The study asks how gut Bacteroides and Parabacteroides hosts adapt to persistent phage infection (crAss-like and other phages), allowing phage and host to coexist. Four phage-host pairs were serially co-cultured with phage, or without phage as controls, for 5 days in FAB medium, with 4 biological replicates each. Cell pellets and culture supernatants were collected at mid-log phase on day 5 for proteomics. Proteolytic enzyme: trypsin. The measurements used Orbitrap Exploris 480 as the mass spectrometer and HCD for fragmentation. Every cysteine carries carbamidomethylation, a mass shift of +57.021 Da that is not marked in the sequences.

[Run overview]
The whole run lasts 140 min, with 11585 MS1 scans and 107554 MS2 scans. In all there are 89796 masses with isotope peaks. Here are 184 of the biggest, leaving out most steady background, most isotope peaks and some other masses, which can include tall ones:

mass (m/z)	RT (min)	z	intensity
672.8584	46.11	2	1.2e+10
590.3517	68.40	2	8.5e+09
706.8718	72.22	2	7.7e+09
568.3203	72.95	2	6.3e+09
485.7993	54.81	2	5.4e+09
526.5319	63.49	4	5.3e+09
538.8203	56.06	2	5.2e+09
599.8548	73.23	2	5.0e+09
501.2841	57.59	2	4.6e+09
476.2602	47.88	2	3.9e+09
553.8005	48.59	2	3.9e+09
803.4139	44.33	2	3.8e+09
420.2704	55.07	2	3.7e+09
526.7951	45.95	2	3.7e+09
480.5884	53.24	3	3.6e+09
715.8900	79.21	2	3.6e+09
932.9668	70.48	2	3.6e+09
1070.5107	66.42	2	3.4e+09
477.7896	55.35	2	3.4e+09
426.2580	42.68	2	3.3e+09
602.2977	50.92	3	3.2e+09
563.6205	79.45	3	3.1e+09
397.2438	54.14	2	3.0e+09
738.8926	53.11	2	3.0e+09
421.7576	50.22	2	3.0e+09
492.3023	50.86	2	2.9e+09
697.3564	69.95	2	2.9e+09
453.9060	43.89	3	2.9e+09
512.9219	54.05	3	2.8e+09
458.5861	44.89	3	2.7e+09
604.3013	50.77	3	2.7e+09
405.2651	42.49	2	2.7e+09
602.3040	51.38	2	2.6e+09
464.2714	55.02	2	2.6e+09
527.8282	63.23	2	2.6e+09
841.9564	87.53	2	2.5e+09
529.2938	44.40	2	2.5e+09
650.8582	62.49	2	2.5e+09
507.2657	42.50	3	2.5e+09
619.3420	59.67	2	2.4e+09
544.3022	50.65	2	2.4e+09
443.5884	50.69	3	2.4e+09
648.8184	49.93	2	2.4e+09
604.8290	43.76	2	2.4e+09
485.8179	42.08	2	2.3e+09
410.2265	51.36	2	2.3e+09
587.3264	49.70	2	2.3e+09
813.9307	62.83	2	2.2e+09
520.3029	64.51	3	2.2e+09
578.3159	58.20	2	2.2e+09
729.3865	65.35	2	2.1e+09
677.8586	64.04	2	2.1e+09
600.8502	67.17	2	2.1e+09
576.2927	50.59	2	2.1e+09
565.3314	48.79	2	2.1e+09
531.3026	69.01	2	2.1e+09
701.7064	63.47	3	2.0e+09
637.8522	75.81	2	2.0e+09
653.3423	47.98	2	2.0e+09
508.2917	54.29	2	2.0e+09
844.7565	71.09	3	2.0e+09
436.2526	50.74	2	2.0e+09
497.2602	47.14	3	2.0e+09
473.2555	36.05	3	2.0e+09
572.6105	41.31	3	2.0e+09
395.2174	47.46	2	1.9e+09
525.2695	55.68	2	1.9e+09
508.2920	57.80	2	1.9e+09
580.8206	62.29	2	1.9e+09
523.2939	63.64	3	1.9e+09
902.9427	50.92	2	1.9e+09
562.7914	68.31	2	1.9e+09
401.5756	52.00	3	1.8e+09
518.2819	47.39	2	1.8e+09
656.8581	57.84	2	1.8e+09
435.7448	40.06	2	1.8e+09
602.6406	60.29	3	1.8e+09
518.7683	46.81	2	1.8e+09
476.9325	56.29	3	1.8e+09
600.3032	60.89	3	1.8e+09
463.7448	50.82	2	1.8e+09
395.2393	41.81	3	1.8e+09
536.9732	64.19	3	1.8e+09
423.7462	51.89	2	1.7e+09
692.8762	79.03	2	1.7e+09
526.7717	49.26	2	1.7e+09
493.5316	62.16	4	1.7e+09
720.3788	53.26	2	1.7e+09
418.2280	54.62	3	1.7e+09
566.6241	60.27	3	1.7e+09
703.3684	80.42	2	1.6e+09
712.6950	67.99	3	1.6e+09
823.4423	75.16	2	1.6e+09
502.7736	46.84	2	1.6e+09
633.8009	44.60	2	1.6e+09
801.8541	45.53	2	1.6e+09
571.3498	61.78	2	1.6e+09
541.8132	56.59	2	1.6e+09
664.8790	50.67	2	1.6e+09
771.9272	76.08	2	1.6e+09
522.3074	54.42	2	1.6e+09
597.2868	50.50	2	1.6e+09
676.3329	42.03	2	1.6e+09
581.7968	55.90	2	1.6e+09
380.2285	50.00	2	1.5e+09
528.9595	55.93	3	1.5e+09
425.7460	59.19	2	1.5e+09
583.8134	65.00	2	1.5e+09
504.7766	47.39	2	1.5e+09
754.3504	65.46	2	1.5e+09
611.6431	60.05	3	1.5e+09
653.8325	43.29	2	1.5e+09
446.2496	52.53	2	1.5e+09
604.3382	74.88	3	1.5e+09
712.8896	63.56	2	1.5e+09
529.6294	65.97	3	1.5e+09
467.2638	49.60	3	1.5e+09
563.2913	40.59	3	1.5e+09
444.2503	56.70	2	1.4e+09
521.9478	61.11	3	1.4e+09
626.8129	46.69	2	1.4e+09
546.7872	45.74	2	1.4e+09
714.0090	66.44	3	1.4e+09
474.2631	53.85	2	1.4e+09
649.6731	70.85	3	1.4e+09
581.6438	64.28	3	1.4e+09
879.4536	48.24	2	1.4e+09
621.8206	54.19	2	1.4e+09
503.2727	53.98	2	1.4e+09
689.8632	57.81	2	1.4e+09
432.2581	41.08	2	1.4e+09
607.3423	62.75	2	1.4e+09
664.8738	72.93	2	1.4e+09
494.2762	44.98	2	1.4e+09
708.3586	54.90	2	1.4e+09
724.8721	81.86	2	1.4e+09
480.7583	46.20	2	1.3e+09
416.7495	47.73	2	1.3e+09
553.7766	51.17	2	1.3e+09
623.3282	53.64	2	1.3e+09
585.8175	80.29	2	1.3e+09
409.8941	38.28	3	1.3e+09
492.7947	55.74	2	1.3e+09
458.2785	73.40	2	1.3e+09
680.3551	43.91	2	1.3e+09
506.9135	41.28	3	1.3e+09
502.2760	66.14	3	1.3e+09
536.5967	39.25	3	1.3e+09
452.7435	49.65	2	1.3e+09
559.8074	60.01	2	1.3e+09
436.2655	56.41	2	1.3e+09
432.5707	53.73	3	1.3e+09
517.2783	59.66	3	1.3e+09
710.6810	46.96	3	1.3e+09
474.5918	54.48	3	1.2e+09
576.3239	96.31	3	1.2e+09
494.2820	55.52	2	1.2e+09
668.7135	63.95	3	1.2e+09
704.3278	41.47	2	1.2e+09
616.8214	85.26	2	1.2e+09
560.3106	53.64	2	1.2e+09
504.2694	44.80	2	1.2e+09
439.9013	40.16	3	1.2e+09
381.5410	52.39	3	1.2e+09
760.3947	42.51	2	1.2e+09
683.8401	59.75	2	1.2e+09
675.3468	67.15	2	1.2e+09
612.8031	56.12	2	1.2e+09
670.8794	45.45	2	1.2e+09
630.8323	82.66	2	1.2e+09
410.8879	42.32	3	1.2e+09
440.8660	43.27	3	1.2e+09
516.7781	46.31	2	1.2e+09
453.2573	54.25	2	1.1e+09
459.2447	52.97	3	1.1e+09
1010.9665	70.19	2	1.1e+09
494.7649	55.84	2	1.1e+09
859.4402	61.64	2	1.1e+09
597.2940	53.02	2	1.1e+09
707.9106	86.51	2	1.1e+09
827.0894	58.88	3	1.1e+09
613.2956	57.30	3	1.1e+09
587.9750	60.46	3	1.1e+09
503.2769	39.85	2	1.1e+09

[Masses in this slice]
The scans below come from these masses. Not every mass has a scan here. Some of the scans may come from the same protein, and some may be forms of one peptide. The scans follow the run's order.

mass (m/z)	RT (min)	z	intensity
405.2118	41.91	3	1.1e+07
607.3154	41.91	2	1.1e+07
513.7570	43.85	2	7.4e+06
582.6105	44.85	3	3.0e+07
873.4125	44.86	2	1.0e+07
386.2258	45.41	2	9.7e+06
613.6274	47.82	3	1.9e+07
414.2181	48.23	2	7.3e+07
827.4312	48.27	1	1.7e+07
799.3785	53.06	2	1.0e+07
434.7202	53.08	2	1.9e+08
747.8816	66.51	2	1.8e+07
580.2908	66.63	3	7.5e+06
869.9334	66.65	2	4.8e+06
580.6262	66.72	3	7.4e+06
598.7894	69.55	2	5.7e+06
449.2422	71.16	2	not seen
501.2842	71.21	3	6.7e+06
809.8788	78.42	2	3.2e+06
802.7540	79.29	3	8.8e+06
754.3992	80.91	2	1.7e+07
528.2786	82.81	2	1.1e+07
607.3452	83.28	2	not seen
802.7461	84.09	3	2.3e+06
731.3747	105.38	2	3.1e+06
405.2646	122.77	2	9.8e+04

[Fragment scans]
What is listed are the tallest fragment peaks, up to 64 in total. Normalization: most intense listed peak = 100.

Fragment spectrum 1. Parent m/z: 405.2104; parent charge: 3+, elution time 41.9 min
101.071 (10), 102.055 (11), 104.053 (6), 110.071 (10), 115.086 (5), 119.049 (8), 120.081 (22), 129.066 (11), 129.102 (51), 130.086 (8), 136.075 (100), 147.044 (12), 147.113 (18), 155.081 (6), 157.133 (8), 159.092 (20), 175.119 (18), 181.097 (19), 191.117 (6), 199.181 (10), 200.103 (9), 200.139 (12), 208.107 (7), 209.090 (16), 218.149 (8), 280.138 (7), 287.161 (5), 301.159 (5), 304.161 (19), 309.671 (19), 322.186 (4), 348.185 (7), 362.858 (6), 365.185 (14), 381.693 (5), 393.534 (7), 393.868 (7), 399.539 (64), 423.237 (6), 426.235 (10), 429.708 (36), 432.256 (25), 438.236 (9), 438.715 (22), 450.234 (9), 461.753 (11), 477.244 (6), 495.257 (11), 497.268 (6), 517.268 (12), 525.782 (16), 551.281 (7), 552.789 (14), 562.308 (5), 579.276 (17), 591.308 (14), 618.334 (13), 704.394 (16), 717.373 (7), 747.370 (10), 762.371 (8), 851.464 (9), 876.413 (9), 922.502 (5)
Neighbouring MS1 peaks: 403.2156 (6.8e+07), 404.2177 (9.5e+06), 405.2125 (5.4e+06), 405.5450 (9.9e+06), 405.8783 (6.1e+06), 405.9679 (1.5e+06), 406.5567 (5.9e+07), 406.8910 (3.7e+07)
Marked peaks:
F immonium 120.081
y1-H2O 129.102
y1-NH3 130.086
Y immonium 136.075
y1 147.113
internal-GAA 200.103
y3 348.185
parent-NH3^3 399.539
y7^2 426.235
y8^2 461.753
y9^2 497.268
y10-NH3^2 517.268
y10^2 525.782
y5 591.308
y6 704.394
y7 851.464
y8 922.502
Likeliest peptide: YGAAFIDKNSK, 99%
Protein: Phosphoenolpyruvate synthase (DWX27_20690, A0AAQ0LJR5, Bacteroides intestinalis)

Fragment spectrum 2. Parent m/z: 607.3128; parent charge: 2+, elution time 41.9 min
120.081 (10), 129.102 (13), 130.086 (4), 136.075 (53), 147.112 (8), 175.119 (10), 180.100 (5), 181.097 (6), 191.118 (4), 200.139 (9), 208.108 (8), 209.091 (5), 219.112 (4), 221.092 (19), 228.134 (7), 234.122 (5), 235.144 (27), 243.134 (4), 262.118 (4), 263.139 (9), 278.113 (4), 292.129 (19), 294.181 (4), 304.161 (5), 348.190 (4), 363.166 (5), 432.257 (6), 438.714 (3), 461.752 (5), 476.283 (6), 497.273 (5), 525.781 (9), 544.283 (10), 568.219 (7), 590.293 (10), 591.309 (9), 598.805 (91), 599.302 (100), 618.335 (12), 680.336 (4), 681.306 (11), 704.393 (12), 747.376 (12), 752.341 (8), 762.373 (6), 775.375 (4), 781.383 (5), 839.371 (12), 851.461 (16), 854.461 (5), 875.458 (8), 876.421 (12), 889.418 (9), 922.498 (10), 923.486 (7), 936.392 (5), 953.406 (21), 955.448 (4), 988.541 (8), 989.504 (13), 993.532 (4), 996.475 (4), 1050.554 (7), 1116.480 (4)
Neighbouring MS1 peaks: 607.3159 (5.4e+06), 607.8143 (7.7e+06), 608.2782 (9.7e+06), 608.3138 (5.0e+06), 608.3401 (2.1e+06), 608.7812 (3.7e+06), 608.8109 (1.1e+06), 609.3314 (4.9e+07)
The same neutral mass as scan 1, in a different charge state and at about the same time. Recurring here: that scan's y3, y5, y6, y7, y8, y8^2, y9^2 and y10^2.
Marked peaks:
F immonium 120.081
y1-H2O 129.102
y1-NH3 130.086
Y immonium 136.075
y1 147.112
internal-AF-CO 191.118
internal-AF 219.112
b2 221.092
b3 292.129
y3 348.190
b4 363.166
y8^2 461.752
y4 476.283
y9^2 497.273
y10^2 525.781
y5 591.309
parent-NH3^2 598.805
parent-NH3^2 M+1 599.302
y6 704.393
y7 851.461
y8 922.498
y9 993.532
y10 1050.554
Likeliest peptide: YGAAFIDKNSK, 99%
Protein: Phosphoenolpyruvate synthase (DWX27_20690, A0AAQ0LJR5, Bacteroides intestinalis)
Likely also present: VYNSALNM(ox)CK (2+), giving b2 263.139, y4 568.219, y5 681.306, y6 752.341, b7 762.373, y7 839.371, y9 1116.480

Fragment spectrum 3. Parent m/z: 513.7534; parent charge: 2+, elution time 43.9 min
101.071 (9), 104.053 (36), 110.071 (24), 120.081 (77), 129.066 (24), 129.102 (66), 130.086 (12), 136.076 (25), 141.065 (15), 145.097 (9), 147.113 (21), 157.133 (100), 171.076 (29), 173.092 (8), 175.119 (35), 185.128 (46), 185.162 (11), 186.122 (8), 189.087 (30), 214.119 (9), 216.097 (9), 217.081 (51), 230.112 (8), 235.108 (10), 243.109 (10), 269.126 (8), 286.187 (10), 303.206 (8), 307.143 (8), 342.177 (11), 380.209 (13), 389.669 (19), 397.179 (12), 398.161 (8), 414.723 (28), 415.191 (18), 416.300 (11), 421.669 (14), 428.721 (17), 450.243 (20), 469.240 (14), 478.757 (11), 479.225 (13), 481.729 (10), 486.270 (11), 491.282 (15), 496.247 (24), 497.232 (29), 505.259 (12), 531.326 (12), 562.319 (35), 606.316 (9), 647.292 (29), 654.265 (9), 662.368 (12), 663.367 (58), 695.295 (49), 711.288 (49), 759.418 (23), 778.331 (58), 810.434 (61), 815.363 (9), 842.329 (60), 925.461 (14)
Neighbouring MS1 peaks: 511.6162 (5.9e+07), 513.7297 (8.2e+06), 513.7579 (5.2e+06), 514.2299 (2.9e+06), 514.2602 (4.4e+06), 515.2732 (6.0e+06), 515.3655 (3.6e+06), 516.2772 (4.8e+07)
Marked peaks:
F immonium 120.081
y1-H2O 129.102
y1-NH3 130.086
y1 147.113
a2 189.087
b2 217.081
y5 491.282
y6 562.319
y7 663.367
y8 810.434
y9 925.461
Likeliest peptide: TDFTASTGVK, 90%
Protein: DUF1735 domain-containing protein (DWZ32_19125, A0AB37M8Z0, Bacteroides intestinalis)

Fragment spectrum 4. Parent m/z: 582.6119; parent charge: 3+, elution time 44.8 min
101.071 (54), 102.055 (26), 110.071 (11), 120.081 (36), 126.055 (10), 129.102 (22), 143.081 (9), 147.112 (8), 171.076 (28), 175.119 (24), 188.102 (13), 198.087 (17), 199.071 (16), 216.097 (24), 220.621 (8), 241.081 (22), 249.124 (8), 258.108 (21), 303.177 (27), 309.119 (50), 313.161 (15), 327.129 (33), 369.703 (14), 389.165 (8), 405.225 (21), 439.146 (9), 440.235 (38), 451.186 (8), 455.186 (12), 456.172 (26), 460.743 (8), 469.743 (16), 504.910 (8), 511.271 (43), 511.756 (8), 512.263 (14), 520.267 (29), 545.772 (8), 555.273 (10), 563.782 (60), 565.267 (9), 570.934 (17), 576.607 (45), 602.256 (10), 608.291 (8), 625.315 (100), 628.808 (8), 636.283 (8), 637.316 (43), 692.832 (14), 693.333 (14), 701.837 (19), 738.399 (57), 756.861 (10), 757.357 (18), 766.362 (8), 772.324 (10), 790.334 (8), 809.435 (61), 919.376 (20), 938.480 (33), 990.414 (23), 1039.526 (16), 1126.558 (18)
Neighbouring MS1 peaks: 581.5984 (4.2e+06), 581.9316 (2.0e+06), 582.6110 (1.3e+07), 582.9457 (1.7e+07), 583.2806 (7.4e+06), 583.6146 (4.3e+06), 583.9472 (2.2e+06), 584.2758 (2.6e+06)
Marked peaks:
a1 101.071
E immonium 102.055
H immonium 110.071
F immonium 120.081
y1 175.119
a2 188.102
b2-H2O 198.087
b2-NH3 199.071
b2 216.097
y3^2 220.621
internal-QE 258.108
y2 303.177
y5^2 313.161
b3-NH3 327.129
y6^2 369.703
internal-STEA 389.165
y7^2 405.225
y3 440.235
b4-H2O 455.186
b4-NH3 456.172
y8^2 469.743
y4 511.271
y9-NH3^2 511.756
y9^2 520.267
y10-NH3^2 555.273
y10^2 563.782
parent-H2O^3 576.607
b5-H2O 602.256
y5-NH3 608.291
y5 625.315
y11-NH3^2 628.808
y11^2 637.316
y12-H2O^2 692.832
y12-H2O^2 M+1 693.333
y12^2 701.837
y6 738.399
y13-H2O^2 756.861
y13-NH3^2 757.357
b7-H2O 790.334
y7 809.435
b8-H2O 919.376
y8 938.480
b9-H2O 990.414
y9 1039.526
y10 1126.558
Likeliest peptide: QSQEFSTEALNAHQR, 99%
Protein: Phosphoenolpyruvate synthase (DWX27_20690, A0AAQ0LJR5, Bacteroides intestinalis)

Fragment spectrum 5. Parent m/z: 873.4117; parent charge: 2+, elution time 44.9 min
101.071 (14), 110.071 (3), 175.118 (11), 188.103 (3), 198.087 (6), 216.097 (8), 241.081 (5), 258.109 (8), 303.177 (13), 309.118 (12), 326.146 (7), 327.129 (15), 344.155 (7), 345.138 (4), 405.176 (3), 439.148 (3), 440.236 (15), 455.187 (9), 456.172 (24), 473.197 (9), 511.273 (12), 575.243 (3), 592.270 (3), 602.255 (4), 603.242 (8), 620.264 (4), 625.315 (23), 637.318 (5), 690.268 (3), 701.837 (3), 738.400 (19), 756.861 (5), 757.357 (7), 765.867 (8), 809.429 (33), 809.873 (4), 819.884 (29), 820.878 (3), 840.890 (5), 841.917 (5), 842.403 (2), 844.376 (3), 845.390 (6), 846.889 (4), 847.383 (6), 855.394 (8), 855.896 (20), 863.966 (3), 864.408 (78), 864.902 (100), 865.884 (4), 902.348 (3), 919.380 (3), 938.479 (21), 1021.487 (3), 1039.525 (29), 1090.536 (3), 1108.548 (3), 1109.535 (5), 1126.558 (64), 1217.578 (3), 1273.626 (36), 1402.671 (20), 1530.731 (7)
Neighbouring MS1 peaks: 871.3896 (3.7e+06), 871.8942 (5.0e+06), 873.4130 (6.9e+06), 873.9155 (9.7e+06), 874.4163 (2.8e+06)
The same neutral mass as scan 4, at another charge and at about the same time. Recurring here: that scan's y5, y6, y7, y8, y9, y10, y11^2 and y12^2.
Marked peaks:
a1 101.071
H immonium 110.071
y1 175.118
a2 188.103
b2-H2O 198.087
b2 216.097
internal-QE 258.109
y2 303.177
b3-H2O 326.146
b3-NH3 327.129
b3 344.155
internal-SQE 345.138
internal-QEF 405.176
y3 440.236
b4-H2O 455.187
b4-NH3 456.172
b4 473.197
y4 511.273
a5 592.270
b5-H2O 602.255
b5-NH3 603.242
b5 620.264
y5 625.315
y11^2 637.318
b6-NH3 690.268
y12^2 701.837
y6 738.400
y13-H2O^2 756.861
y13-NH3^2 757.357
y13^2 765.867
y7 809.429
parent-H2O^2 864.408
parent-NH3^2 864.902
b8-H2O 919.380
y8 938.479
y9 1039.525
y10-H2O 1108.548
y10-NH3 1109.535
y10 1126.558
y11 1273.626
y12 1402.671
y13 1530.731
Likeliest peptide: QSQEFSTEALNAHQR, 99%
Protein: Phosphoenolpyruvate synthase (DWX27_20690, A0AAQ0LJR5, Bacteroides intestinalis)

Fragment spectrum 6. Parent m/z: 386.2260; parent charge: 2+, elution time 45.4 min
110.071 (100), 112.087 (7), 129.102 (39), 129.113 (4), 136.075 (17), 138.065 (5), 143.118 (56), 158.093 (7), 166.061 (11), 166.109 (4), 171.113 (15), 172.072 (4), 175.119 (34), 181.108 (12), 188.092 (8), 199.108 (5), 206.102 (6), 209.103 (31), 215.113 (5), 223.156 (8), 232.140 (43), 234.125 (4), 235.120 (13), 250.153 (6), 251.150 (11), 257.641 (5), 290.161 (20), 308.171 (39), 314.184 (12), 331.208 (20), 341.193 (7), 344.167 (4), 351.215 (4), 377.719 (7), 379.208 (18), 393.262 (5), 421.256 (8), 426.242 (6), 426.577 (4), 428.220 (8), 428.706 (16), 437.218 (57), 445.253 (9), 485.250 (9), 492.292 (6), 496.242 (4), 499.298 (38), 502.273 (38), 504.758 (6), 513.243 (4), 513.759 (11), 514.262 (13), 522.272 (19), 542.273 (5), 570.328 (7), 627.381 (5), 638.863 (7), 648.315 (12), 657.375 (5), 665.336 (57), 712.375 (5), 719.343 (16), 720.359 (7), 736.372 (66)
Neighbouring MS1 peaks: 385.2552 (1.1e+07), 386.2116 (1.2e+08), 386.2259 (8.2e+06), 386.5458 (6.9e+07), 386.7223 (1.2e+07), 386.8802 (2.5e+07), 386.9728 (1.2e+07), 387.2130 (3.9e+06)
Marked peaks: no assignments
Likeliest peptide: no reliable match
Seems to contain ions of: LGIHAYGNVGR (3+), giving b2 171.113, y1 175.119, y2 232.140, y3 331.208, b4 421.256, y4 445.253, b5 492.292, y5 502.273, y6 665.336, b7 712.375, y7 736.372

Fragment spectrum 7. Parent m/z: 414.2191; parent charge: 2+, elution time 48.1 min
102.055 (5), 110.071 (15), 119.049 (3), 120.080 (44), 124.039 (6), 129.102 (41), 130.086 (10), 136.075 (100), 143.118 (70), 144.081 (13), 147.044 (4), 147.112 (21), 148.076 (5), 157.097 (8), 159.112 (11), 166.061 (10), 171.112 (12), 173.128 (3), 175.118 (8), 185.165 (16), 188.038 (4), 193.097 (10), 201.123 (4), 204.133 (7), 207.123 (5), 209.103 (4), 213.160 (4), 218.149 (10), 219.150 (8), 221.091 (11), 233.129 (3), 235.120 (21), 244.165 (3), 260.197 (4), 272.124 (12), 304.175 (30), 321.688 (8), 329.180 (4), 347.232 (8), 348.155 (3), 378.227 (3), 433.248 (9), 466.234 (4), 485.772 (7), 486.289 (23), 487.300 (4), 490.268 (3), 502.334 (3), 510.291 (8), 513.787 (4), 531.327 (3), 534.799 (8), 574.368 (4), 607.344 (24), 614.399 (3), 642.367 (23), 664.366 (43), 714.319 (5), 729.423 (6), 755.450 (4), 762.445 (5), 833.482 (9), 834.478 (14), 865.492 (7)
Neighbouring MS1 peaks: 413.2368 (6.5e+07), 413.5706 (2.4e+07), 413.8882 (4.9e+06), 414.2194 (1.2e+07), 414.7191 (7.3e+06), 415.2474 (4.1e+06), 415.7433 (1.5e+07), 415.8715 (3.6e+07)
Marked peaks:
y1-H2O 129.102
y1-NH3 130.086
Y immonium 136.075
y1 147.112
a2 193.097
b2 221.091
y2 260.197
y5^2 304.175
y3 347.232
internal-PYS 348.155
y4 510.291
y5 607.344
y6 664.366
Likeliest peptide: YGPYSLK, 99%
Protein: DUF1735 domain-containing protein (DWZ32_19125, A0AB37M8Z0, Bacteroides intestinalis)

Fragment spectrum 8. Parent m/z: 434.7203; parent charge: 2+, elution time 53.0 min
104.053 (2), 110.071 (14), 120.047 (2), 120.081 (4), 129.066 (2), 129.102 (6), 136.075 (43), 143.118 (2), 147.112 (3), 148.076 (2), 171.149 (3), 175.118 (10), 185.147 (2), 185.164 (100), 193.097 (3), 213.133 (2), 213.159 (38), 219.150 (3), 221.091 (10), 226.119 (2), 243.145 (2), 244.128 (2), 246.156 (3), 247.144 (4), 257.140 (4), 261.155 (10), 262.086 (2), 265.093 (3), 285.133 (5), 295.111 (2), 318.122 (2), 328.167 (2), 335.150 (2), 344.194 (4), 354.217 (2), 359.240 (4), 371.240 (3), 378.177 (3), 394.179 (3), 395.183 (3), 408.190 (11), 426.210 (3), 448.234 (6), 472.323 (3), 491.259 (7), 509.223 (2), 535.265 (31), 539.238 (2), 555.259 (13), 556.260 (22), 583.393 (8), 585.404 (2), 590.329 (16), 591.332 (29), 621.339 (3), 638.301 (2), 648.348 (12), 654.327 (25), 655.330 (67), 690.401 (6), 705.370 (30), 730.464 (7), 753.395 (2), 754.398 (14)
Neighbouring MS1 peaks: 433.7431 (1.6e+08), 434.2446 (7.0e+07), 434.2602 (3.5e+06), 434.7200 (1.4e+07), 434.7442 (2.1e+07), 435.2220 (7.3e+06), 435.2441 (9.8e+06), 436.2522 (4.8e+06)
Marked peaks:
Y immonium 136.075
y1 175.118
a2 193.097
b2 221.091
y2-NH3 318.122
y2 335.150
parent-NH3^2 426.210
y3 448.234
y4 535.265
y5 648.348
y6 705.370
Likeliest peptide: YGISLCR, 99%
Protein: DUF1735 domain-containing protein (DWZ32_19125, A0AB37M8Z0, Bacteroides intestinalis)

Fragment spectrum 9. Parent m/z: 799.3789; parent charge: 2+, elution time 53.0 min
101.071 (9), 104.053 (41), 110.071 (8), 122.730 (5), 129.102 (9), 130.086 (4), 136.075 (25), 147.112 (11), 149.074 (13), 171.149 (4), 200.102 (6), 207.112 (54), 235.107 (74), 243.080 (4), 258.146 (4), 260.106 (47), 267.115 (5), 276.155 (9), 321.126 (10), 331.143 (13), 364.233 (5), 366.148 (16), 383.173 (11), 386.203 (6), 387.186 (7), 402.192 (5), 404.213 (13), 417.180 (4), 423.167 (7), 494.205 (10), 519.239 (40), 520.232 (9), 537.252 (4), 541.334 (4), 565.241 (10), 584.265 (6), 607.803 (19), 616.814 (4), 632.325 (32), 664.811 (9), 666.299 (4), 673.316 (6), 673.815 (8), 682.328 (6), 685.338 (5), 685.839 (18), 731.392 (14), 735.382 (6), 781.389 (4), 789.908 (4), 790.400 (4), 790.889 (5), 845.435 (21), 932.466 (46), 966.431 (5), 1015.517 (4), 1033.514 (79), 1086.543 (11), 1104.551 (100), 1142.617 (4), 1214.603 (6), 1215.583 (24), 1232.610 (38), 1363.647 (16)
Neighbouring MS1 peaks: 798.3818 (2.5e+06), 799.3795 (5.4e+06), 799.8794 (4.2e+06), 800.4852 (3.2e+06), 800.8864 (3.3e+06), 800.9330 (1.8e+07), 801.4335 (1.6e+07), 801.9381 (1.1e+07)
Marked peaks:
Q immonium 101.071
M immonium 104.053
y1-H2O 129.102
y1-NH3 130.086
Y immonium 136.075
y1 147.112
internal-QA 200.102
a2 207.112
b2 235.107
y2-H2O 258.146
internal-MQ 260.106
y2 276.155
internal-MQA 331.143
b3 366.148
y3-H2O 386.203
y3-NH3 387.186
y3 404.213
internal-YMQ 423.167
b4 494.205
y4 519.239
b5 565.241
y11-H2O^2 607.803
y11^2 616.814
y5 632.325
y12-H2O^2 673.316
y12-NH3^2 673.815
y12^2 682.328
y6 731.392
y7 845.435
y8 932.466
b9 966.431
y9 1033.514
y10-H2O 1086.543
y10 1104.551
y11-H2O 1214.603
y11-NH3 1215.583
y11 1232.610
y12 1363.647
Likeliest peptide: AYMQATSNVIDQEK, 99%
Protein: Phosphoenolpyruvate synthase (DWX27_20690, A0AAQ0LJR5, Bacteroides intestinalis)

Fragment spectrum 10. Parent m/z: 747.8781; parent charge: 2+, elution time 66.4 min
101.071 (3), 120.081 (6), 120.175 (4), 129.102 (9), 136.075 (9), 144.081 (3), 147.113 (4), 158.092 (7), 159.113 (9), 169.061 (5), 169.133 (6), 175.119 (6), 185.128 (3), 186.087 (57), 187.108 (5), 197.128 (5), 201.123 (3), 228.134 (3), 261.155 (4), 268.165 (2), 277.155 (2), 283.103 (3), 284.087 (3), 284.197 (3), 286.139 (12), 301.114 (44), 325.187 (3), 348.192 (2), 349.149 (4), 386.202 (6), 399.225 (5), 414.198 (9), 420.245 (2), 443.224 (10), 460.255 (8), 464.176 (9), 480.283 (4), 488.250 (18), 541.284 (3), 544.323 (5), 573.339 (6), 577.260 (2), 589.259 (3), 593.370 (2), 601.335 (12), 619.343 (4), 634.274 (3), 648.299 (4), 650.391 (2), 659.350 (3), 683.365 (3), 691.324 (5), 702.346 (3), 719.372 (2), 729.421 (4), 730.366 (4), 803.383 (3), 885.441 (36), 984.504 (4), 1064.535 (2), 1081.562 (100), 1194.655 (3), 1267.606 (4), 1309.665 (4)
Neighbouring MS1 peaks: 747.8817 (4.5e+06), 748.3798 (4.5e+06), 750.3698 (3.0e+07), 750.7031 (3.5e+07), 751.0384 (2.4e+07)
Marked peaks:
Q immonium 101.071
a2 158.092
b2-NH3 169.061
internal-PV-CO 169.133
y1 175.119
b2 186.087
internal-PV 197.128
b3-H2O 283.103
b3-NH3 284.087
b3 301.114
a4 386.202
b4 414.198
y7^2 443.224
y9^2 541.284
y4 544.323
y5 659.350
y7 885.441
y8 984.504
y9 1081.562
y10 1194.655
y11 1309.665
Likeliest peptide: NADIPVPEDLQQR, 99%
Protein: ATP-binding cassette domain-containing protein (DWX27_10440, A0AAQ0RRX6, Bacteroides intestinalis)

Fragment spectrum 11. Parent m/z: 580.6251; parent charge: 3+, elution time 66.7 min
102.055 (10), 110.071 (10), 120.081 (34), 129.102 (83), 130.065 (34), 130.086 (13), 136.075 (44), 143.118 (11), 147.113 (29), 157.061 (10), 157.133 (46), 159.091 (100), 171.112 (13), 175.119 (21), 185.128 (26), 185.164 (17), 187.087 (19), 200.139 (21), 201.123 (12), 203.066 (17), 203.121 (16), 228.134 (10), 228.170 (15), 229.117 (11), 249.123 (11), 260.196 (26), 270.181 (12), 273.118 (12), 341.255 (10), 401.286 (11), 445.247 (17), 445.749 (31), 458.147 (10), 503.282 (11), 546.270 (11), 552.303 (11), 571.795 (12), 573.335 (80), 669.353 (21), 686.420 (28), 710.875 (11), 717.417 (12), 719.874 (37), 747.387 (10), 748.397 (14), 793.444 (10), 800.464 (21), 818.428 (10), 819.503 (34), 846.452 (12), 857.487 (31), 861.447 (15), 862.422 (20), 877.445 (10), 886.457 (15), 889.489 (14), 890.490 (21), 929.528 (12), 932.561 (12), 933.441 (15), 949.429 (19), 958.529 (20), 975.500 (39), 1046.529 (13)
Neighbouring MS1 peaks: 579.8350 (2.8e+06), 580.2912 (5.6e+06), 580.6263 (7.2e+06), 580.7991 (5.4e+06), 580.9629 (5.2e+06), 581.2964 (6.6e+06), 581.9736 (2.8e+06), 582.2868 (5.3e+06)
Marked peaks:
E immonium 102.055
F immonium 120.081
y1-H2O 129.102
y1-NH3 130.086
y1 147.113
W immonium 159.091
y2 260.196
y4 503.282
y9^2 552.303
y11^2 669.353
y12-H2O^2 710.875
y6 717.417
y12^2 719.874
y7 846.452
y8 975.500
Likeliest peptide: GGWTSFKEETIQDLK selected as M+1, 99%
Protein: DUF1735 domain-containing protein (DWZ32_19125, A0AB37M8Z0, Bacteroides intestinalis)

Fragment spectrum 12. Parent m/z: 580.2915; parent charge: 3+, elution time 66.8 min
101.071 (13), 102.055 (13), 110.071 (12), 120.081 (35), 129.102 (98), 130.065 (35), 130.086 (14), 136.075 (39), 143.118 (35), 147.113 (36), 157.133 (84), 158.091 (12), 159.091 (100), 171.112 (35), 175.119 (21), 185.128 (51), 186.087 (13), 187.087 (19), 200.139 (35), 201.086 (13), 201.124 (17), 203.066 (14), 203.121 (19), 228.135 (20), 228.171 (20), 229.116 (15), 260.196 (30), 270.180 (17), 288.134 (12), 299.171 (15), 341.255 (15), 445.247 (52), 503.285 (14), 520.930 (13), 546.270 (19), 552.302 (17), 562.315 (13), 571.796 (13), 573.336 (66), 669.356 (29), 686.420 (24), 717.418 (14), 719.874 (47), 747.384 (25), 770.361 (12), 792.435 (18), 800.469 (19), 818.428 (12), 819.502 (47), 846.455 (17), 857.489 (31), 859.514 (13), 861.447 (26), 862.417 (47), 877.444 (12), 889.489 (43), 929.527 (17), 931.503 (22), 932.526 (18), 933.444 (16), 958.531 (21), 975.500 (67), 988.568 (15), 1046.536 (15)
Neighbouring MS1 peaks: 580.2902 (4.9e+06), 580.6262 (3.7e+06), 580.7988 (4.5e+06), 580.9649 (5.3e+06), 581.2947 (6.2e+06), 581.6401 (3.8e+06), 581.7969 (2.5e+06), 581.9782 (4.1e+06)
Marked peaks:
Q immonium 101.071
E immonium 102.055
F immonium 120.081
y1-H2O 129.102
y1-NH3 130.086
y1 147.113
W immonium 159.091
y2 260.196
y4 503.285
y9^2 552.302
y11^2 669.356
y6 717.418
y12^2 719.874
y7 846.455
y8 975.500
Likeliest peptide: GGWTSFKEETIQDLK, 99%
Protein: DUF1735 domain-containing protein (DWZ32_19125, A0AB37M8Z0, Bacteroides intestinalis)
Likely also present: SDTGNIGDILR (2+), giving y1 175.119, b2 203.066, y5 573.336, y6 686.420, y8 857.489, y9 958.531

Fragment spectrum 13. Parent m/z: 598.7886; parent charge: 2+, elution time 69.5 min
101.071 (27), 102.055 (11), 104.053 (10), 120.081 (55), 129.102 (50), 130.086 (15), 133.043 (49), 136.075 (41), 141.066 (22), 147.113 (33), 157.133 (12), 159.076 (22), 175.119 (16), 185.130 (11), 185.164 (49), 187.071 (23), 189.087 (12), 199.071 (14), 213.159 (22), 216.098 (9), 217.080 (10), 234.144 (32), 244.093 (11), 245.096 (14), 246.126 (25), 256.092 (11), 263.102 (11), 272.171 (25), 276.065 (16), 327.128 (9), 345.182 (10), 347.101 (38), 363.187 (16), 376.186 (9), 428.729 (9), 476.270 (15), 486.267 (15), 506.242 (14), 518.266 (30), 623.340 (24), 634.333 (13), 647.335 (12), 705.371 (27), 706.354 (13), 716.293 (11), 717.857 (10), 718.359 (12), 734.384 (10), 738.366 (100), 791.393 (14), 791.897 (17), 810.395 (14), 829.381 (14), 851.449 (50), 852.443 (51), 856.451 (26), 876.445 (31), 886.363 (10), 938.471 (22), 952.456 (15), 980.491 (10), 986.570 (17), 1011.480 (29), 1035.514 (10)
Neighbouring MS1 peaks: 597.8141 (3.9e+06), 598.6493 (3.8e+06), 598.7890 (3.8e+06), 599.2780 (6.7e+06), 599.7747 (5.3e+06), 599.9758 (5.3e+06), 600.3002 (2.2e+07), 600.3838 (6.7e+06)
Marked peaks:
Q immonium 101.071
M immonium 104.053
F immonium 120.081
y1 175.119
a2 189.087
b2-H2O 199.071
b2 217.080
b3-H2O 327.128
y5 634.333
y6 705.371
y7 852.443
y8 980.491
Likeliest peptide: DTQFANLMTR, 99%
Protein: Phosphoenolpyruvate synthase (DWX27_20690, A0AAQ0LJR5, Bacteroides intestinalis)
Likely also present: ADCIDFLESK (2+), giving y1 147.113, b2 187.071, y2 234.144, b3 347.101, y3 363.187, y4 476.270, y5 623.340, y6 738.366, y7 851.449, y8 1011.480

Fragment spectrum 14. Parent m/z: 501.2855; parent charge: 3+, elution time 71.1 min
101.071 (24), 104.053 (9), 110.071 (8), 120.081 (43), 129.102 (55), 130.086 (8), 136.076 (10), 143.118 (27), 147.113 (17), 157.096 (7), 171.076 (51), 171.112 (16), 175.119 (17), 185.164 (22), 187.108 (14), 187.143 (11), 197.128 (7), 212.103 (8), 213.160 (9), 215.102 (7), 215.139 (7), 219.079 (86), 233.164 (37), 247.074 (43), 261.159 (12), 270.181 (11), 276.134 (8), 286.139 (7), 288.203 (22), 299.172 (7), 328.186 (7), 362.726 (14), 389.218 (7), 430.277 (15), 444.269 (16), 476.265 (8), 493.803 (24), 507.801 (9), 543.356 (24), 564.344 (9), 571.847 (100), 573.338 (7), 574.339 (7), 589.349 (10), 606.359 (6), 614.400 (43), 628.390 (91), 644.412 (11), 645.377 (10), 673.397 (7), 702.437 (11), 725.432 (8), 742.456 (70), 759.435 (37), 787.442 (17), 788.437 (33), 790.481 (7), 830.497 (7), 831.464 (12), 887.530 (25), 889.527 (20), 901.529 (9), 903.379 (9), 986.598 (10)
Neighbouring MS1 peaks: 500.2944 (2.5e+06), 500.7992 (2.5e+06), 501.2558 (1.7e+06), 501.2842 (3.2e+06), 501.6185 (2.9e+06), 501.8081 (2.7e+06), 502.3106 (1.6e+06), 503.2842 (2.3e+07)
Marked peaks:
M immonium 104.053
y1-H2O 129.102
y1-NH3 130.086
y1 147.113
a2 219.079
b2 247.074
internal-LGV 270.181
y7^2 444.269
y8^2 493.803
y10^2 571.847
y11^2 628.390
y5 644.412
y6 759.435
y7 887.530
y8 986.598
Likeliest peptide: DMLGVVKDEVLRK, 99%
Protein: ATP-binding cassette domain-containing protein (DWX27_10440, A0AAQ0RRX6, Bacteroides intestinalis)
Likely also present: VAQLIMGLR (2+), giving b2 171.112, y1 175.119, y2 288.203, b3 299.172, y4 476.265, y5 589.349, y6 702.437, y8 901.529

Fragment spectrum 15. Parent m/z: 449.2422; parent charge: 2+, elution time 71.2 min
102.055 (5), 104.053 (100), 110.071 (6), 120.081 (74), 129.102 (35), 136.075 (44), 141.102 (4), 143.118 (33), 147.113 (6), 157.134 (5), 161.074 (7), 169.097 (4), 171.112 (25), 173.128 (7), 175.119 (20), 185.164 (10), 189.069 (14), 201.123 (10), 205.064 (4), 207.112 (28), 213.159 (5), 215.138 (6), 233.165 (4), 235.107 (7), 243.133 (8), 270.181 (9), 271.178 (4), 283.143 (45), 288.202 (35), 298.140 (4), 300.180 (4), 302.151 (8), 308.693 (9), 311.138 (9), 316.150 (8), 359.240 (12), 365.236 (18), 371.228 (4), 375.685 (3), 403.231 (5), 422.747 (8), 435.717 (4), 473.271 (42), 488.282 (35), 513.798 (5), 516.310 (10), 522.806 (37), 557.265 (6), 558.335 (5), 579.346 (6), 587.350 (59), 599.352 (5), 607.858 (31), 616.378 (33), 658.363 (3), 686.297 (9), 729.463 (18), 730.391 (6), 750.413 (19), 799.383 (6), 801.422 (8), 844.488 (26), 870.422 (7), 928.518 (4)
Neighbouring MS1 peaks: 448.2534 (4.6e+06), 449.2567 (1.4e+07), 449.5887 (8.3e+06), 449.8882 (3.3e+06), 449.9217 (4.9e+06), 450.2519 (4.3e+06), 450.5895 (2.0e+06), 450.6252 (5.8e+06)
Marked peaks:
F immonium 120.081
Y immonium 136.075
y1 175.119
y2-NH3 271.178
a2 283.143
y2 288.202
b2 311.138
y3 403.231
y4 516.310
y5 587.350
y6 750.413
Likeliest peptide: FYALDLR, 90%
Protein: Phosphoenolpyruvate synthase (DWX27_20690, A0AAQ0LJR5, Bacteroides intestinalis)
Likely also present: MGIVTDIKEALR (3+), giving b2 189.069, b3 302.151, y3 359.240, y4 488.282, y5 616.378, y6 729.463, y7 844.488

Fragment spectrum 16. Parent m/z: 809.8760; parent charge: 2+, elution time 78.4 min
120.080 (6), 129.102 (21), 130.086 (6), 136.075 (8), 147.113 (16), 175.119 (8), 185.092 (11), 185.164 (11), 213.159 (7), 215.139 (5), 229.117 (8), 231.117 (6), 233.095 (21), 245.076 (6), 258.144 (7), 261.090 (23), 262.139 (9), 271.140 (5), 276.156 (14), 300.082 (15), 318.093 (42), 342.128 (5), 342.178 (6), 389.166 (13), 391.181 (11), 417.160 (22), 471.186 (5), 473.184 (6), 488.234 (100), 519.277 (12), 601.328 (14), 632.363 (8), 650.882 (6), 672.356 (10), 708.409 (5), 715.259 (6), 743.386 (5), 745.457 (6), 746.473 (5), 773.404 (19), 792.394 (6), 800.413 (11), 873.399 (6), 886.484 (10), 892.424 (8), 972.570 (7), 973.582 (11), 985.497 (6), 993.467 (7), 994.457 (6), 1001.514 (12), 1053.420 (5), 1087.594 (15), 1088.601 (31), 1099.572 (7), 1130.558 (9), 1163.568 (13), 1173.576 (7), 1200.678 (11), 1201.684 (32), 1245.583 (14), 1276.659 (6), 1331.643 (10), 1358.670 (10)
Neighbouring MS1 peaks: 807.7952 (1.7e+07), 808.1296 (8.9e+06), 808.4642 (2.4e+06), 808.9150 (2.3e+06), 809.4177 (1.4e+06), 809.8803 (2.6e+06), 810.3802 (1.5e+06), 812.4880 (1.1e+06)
Marked peaks:
y1-H2O 129.102
y1-NH3 130.086
y1 147.113
a2 233.095
y2-H2O 258.144
b2 261.090
y2 276.156
internal-PDE 342.128
y3 391.181
b4-H2O 471.186
internal-LDED 473.184
y4 488.234
y6 672.356
b6-H2O 715.259
y7 773.404
y8 886.484
y9 1001.514
y10 1130.558
y11 1245.583
y12 1358.670
Likeliest peptide: EMLDEDLTAIPDEK, 99%
Protein: Phosphoenolpyruvate synthase (DWX27_20690, A0AAQ0LJR5, Bacteroides intestinalis)

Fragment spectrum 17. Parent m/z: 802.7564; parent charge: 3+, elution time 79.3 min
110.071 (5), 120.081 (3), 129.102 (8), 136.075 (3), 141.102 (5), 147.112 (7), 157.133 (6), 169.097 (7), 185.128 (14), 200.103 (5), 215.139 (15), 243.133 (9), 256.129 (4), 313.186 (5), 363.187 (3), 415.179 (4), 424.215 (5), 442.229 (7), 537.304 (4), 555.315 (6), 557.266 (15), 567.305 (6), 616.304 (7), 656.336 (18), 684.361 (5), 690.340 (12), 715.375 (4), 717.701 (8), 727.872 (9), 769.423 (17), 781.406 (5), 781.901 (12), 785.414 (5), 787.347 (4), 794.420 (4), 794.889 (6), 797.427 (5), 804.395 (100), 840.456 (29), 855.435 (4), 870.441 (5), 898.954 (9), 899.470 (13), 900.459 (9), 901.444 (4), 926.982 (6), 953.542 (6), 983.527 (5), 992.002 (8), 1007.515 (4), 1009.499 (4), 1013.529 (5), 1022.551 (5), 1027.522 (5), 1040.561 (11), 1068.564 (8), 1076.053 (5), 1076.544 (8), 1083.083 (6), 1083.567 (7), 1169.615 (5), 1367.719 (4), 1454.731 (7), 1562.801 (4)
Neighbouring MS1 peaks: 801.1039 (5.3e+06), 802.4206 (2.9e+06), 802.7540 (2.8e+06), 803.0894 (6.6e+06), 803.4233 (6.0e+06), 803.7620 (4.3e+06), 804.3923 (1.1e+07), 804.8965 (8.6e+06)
Marked peaks:
H immonium 110.071
F immonium 120.081
y1-H2O 129.102
y1 147.112
a2 157.133
b2 185.128
y7 616.304
y8 715.375
y16^2 781.406
y16^2 M+1 781.901
Likeliest peptide: LAAPASVSFPADEHIAIVGPNGSGK selected as M+1, 50% / LAAPASVSFPADEHIAIVGPN(deam)GSGK, 10% / something unlisted, 40%
Protein: ATP-binding cassette domain-containing protein (DWX27_10440, A0AAQ0RRX6, Bacteroides intestinalis), if the peptide is right

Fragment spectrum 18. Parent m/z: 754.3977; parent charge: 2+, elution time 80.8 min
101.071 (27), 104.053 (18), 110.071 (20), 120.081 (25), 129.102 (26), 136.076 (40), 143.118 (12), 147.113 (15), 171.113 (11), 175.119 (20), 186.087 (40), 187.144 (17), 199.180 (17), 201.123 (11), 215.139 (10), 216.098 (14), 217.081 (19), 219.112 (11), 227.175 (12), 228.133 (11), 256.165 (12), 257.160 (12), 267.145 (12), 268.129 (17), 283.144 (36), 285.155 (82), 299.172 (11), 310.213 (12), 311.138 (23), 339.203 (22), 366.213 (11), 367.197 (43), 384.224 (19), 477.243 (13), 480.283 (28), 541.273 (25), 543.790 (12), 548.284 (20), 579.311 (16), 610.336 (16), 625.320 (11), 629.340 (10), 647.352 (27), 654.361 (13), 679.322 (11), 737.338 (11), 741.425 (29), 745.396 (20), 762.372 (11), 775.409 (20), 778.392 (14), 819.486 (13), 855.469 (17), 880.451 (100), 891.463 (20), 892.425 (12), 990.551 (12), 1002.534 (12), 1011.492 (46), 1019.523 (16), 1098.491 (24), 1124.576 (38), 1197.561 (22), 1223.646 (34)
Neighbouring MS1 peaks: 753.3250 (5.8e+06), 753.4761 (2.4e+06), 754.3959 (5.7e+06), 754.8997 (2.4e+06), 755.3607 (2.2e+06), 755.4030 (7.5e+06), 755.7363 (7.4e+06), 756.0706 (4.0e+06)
Marked peaks:
a1 101.071
M immonium 104.053
H immonium 110.071
internal-AV-CO 143.118
internal-AV 171.113
b2 186.087
y2-H2O 216.098
y2-NH3 217.081
internal-VQ 228.133
internal-GVV 256.165
a3 257.160
b3-H2O 267.145
b3-NH3 268.129
b3 285.155
internal-AVQ 299.172
b4-H2O 366.213
b4-NH3 367.197
b4 384.224
internal-PELH 477.243
b5-NH3 480.283
y5 541.273
b10-H2O^2 543.790
internal-PELHA 548.284
b11-H2O^2 579.311
b6-H2O 610.336
b12-NH3^2 629.340
internal-PELHAV 647.352
y6 654.361
parent-H2O^2 745.396
y8 880.451
y9 1011.492
y10 1124.576
y11 1223.646
Likeliest peptide: QGVVLMPELHAVQS, 99%
Protein: Phosphoenolpyruvate synthase (DWX27_20690, A0AAQ0LJR5, Bacteroides intestinalis)

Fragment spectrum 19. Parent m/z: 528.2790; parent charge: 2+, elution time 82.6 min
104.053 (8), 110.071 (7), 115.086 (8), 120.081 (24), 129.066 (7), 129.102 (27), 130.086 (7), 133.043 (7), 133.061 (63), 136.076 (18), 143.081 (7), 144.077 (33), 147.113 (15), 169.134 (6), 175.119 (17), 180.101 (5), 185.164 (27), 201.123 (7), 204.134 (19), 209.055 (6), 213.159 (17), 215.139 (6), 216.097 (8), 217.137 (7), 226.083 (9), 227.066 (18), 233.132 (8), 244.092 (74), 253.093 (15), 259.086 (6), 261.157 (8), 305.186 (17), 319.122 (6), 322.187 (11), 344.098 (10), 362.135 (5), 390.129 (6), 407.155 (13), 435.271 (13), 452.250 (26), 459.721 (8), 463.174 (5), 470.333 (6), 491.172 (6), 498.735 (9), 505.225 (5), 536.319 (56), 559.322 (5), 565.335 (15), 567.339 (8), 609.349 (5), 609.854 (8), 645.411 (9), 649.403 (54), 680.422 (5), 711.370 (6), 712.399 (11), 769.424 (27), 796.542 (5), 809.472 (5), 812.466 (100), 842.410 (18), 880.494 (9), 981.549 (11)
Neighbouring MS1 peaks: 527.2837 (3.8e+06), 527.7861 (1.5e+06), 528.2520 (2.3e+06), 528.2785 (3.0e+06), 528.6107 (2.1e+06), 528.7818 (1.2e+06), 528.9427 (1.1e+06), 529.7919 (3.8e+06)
Marked peaks:
F immonium 120.081
Y immonium 136.076
y1 175.119
internal-LT 215.139
a2 216.097
b2-H2O 226.083
b2-NH3 227.066
b2 244.092
internal-IF 261.157
y2 322.187
b3-NH3 390.129
b3 407.155
y3 435.271
y4 536.319
y5 649.403
y6 812.466
Likeliest peptide: DQYLTIFR, 99%
Protein: ATP-binding cassette domain-containing protein (DWX27_10440, A0AAQ0RRX6, Bacteroides intestinalis)
Likely also present: AALCWTAEIAHLAR (3+), giving b2 143.081, y5 567.339, y6 680.422, y8 880.494, y9 981.549

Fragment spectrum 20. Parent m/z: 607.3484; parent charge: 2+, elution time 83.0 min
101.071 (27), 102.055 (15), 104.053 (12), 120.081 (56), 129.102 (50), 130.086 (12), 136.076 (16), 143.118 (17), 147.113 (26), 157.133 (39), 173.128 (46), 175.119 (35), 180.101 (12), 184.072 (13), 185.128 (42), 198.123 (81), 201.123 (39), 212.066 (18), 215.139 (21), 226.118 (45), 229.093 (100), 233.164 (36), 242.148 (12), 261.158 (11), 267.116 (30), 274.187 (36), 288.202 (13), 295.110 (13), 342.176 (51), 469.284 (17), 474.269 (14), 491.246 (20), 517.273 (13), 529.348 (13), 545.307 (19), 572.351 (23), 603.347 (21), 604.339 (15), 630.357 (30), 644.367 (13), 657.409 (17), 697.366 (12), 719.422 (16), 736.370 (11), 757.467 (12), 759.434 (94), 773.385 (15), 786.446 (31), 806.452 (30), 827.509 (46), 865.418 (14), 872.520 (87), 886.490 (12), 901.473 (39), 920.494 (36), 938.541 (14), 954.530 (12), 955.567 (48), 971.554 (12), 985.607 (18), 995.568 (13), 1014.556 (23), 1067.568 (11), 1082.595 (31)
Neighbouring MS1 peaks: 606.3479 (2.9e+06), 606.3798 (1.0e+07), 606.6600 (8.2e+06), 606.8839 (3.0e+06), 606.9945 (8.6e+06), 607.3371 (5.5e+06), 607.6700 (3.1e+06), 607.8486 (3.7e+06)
Marked peaks:
y1 175.119
b2-NH3 212.066
b2 229.093
y2 274.187
b3 342.176
y5 603.347
y7 759.434
y8 872.520
y9 985.607
Likeliest peptide: NNILGVITDVR, 99%
Protein: Phosphoenolpyruvate synthase (DWX27_20690, A0AAQ0LJR5, Bacteroides intestinalis)
Likely also present: M(ox)FNSFGNILR (2+), giving y2 288.202, b2 295.110, y5 572.351, y6 719.422, y7 806.452, y8 920.494, y9 1067.568

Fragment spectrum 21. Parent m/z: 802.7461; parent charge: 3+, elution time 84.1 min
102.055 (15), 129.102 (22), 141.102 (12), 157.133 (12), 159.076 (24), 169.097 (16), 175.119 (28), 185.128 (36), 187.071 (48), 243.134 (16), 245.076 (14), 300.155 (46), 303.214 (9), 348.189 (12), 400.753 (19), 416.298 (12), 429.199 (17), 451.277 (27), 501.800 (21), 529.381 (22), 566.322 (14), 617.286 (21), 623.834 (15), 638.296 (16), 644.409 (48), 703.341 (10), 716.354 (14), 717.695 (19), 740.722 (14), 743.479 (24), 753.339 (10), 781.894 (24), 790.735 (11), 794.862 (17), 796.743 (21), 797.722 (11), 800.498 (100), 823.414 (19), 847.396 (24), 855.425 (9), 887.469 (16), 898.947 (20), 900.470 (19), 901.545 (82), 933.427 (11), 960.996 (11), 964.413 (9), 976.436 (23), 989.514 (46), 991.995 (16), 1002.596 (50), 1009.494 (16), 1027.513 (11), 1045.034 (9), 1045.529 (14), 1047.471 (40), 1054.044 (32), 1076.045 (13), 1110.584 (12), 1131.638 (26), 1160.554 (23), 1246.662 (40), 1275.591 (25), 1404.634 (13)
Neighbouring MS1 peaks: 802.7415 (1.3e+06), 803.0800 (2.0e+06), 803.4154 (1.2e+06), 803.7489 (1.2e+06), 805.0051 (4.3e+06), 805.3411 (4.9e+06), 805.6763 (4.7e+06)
Marked peaks:
E immonium 102.055
y1-H2O 129.102
a2 157.133
b2 185.128
y4 348.189
y7 617.286
y8 716.354
y22^3 717.695
y16^2 781.894
parent-H2O^3 796.743
y17^2 855.425
y18^2 898.947
y10 900.470
y20^2 991.995
y21^2 1027.513
y22^2 1076.045
Likeliest peptide: LAAPASVSFPADEHIAIVGPN(deam)GSGK, 85% / something unlisted, 15%
Protein: ATP-binding cassette domain-containing protein (DWX27_10440, A0AAQ0RRX6, Bacteroides intestinalis)

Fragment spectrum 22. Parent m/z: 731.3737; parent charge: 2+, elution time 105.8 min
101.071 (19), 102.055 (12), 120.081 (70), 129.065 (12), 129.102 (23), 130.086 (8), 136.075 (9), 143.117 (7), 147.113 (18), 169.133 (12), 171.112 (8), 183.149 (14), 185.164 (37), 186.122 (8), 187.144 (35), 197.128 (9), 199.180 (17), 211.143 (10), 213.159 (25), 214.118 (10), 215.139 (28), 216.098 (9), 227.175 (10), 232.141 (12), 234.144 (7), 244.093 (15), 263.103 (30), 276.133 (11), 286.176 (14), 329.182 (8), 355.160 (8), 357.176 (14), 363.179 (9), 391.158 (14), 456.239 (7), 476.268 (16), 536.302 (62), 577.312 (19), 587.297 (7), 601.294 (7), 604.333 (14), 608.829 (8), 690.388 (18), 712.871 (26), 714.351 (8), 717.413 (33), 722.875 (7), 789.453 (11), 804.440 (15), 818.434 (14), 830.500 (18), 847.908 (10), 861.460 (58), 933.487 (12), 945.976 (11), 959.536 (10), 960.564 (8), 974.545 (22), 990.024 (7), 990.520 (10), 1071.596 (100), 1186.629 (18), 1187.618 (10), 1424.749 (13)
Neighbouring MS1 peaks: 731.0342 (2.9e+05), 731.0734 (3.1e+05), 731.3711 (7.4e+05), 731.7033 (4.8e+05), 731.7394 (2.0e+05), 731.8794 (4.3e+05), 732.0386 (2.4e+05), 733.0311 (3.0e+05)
Marked peaks:
a2 101.071
F immonium 120.081
b2 129.065
internal-LG-CO 143.117
internal-LG 171.112
internal-PL-CO 183.149
internal-PL 211.143
y2 232.141
internal-FD 263.103
b3 276.133
internal-NLT 329.182
y3 363.179
b4 391.158
y4 476.268
y10^2 536.302
y5 577.312
b6 601.294
y6 690.388
parent-NH3^2 722.875
y7 804.440
y8 861.460
y9 974.545
y10 1071.596
y11 1186.629
Likeliest peptide: GAFDPLGNLTLMGR, 90%
Protein: DUF1735 domain-containing protein (DWZ32_19125, A0AB37M8Z0, Bacteroides intestinalis)
Likely also present: TLAMQTATDNANELIQDLTK (3+), giving y1 147.113, b2 215.139, b3 286.176, y5 604.333, y6 717.413, y7 830.500, y8 959.536

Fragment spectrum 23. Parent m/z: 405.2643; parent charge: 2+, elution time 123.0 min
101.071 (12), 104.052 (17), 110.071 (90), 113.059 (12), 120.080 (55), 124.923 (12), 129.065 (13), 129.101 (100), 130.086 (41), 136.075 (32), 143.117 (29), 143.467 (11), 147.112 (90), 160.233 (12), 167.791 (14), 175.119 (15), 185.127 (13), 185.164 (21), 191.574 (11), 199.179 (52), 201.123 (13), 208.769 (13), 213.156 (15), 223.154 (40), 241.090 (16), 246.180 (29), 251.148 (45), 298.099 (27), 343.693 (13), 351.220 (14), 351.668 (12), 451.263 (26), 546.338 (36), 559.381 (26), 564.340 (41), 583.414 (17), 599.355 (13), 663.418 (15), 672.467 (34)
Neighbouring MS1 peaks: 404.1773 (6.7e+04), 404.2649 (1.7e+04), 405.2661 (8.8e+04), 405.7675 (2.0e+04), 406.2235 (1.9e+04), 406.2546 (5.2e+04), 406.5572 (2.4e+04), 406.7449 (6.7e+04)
Marked peaks: no assignments
Likeliest peptide: none found

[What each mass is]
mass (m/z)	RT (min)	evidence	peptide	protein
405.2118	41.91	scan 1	YGAAFIDKNSK	Phosphoenolpyruvate synthase (A0AAQ0LJR5)
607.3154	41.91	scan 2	YGAAFIDKNSK	Phosphoenolpyruvate synthase (A0AAQ0LJR5)
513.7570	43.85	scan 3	TDFTASTGVK	DUF1735 domain-containing protein (A0AB37M8Z0)
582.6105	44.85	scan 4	QSQEFSTEALNAHQR	Phosphoenolpyruvate synthase (A0AAQ0LJR5)
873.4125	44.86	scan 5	QSQEFSTEALNAHQR	Phosphoenolpyruvate synthase (A0AAQ0LJR5)
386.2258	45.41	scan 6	unlabelled	-
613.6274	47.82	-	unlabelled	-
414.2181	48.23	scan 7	YGPYSLK	DUF1735 domain-containing protein (A0AB37M8Z0)
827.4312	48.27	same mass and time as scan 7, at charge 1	YGPYSLK	DUF1735 domain-containing protein (A0AB37M8Z0)
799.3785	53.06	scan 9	AYMQATSNVIDQEK	Phosphoenolpyruvate synthase (A0AAQ0LJR5)
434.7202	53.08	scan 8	YGISLCR	DUF1735 domain-containing protein (A0AB37M8Z0)
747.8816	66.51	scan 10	NADIPVPEDLQQR	ATP-binding cassette domain-containing protein (A0AAQ0RRX6)
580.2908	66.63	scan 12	GGWTSFKEETIQDLK	DUF1735 domain-containing protein (A0AB37M8Z0)
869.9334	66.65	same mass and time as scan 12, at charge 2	GGWTSFKEETIQDLK	DUF1735 domain-containing protein (A0AB37M8Z0)
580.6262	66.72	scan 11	GGWTSFKEETIQDLK selected as M+1	DUF1735 domain-containing protein (A0AB37M8Z0)
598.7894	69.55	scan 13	DTQFANLMTR	Phosphoenolpyruvate synthase (A0AAQ0LJR5)
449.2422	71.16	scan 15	FYALDLR	Phosphoenolpyruvate synthase (A0AAQ0LJR5)
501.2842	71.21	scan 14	DMLGVVKDEVLRK	ATP-binding cassette domain-containing protein (A0AAQ0RRX6)
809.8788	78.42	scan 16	EMLDEDLTAIPDEK	Phosphoenolpyruvate synthase (A0AAQ0LJR5)
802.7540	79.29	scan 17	LAAPASVSFPADEHIAIVGPNGSGK selected as M+1 (only a guess)	ATP-binding cassette domain-containing protein (A0AAQ0RRX6), if the peptide is right
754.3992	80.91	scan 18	QGVVLMPELHAVQS	Phosphoenolpyruvate synthase (A0AAQ0LJR5)
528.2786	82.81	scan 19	DQYLTIFR	ATP-binding cassette domain-containing protein (A0AAQ0RRX6)
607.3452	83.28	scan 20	NNILGVITDVR	Phosphoenolpyruvate synthase (A0AAQ0LJR5)
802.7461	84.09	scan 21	LAAPASVSFPADEHIAIVGPN(deam)GSGK	ATP-binding cassette domain-containing protein (A0AAQ0RRX6)
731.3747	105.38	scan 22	GAFDPLGNLTLMGR	DUF1735 domain-containing protein (A0AB37M8Z0)
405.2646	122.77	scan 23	unlabelled	-

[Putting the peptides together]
- Scans 1, 2, 4, 5, 9, 13, 15, 16, 18 and 20: 8 peptides of Phosphoenolpyruvate synthase (DWX27_20690, A0AAQ0LJR5, Bacteroides intestinalis). These scans cover residues 14-23, 197-211, 239-249, 295-305, 584-597, 684-690, 807-820 and 981-994 of its 994 residues.
- Scans 3, 7, 8, 11, 12 and 22: 5 peptides of DUF1735 domain-containing protein (DWZ32_19125, A0AB37M8Z0, Bacteroides intestinalis). These scans cover residues 403-409, 416-430, 475-484, 609-622 and 626-632 of its 660 residues.
- Scans 10, 14, 19 and 21: 4 peptides of ATP-binding cassette domain-containing protein (DWX27_10440, A0AAQ0RRX6, Bacteroides intestinalis). These scans cover residues 21-45, 114-126 and 230-250 of its 484 residues. Scan 17 may belong here too.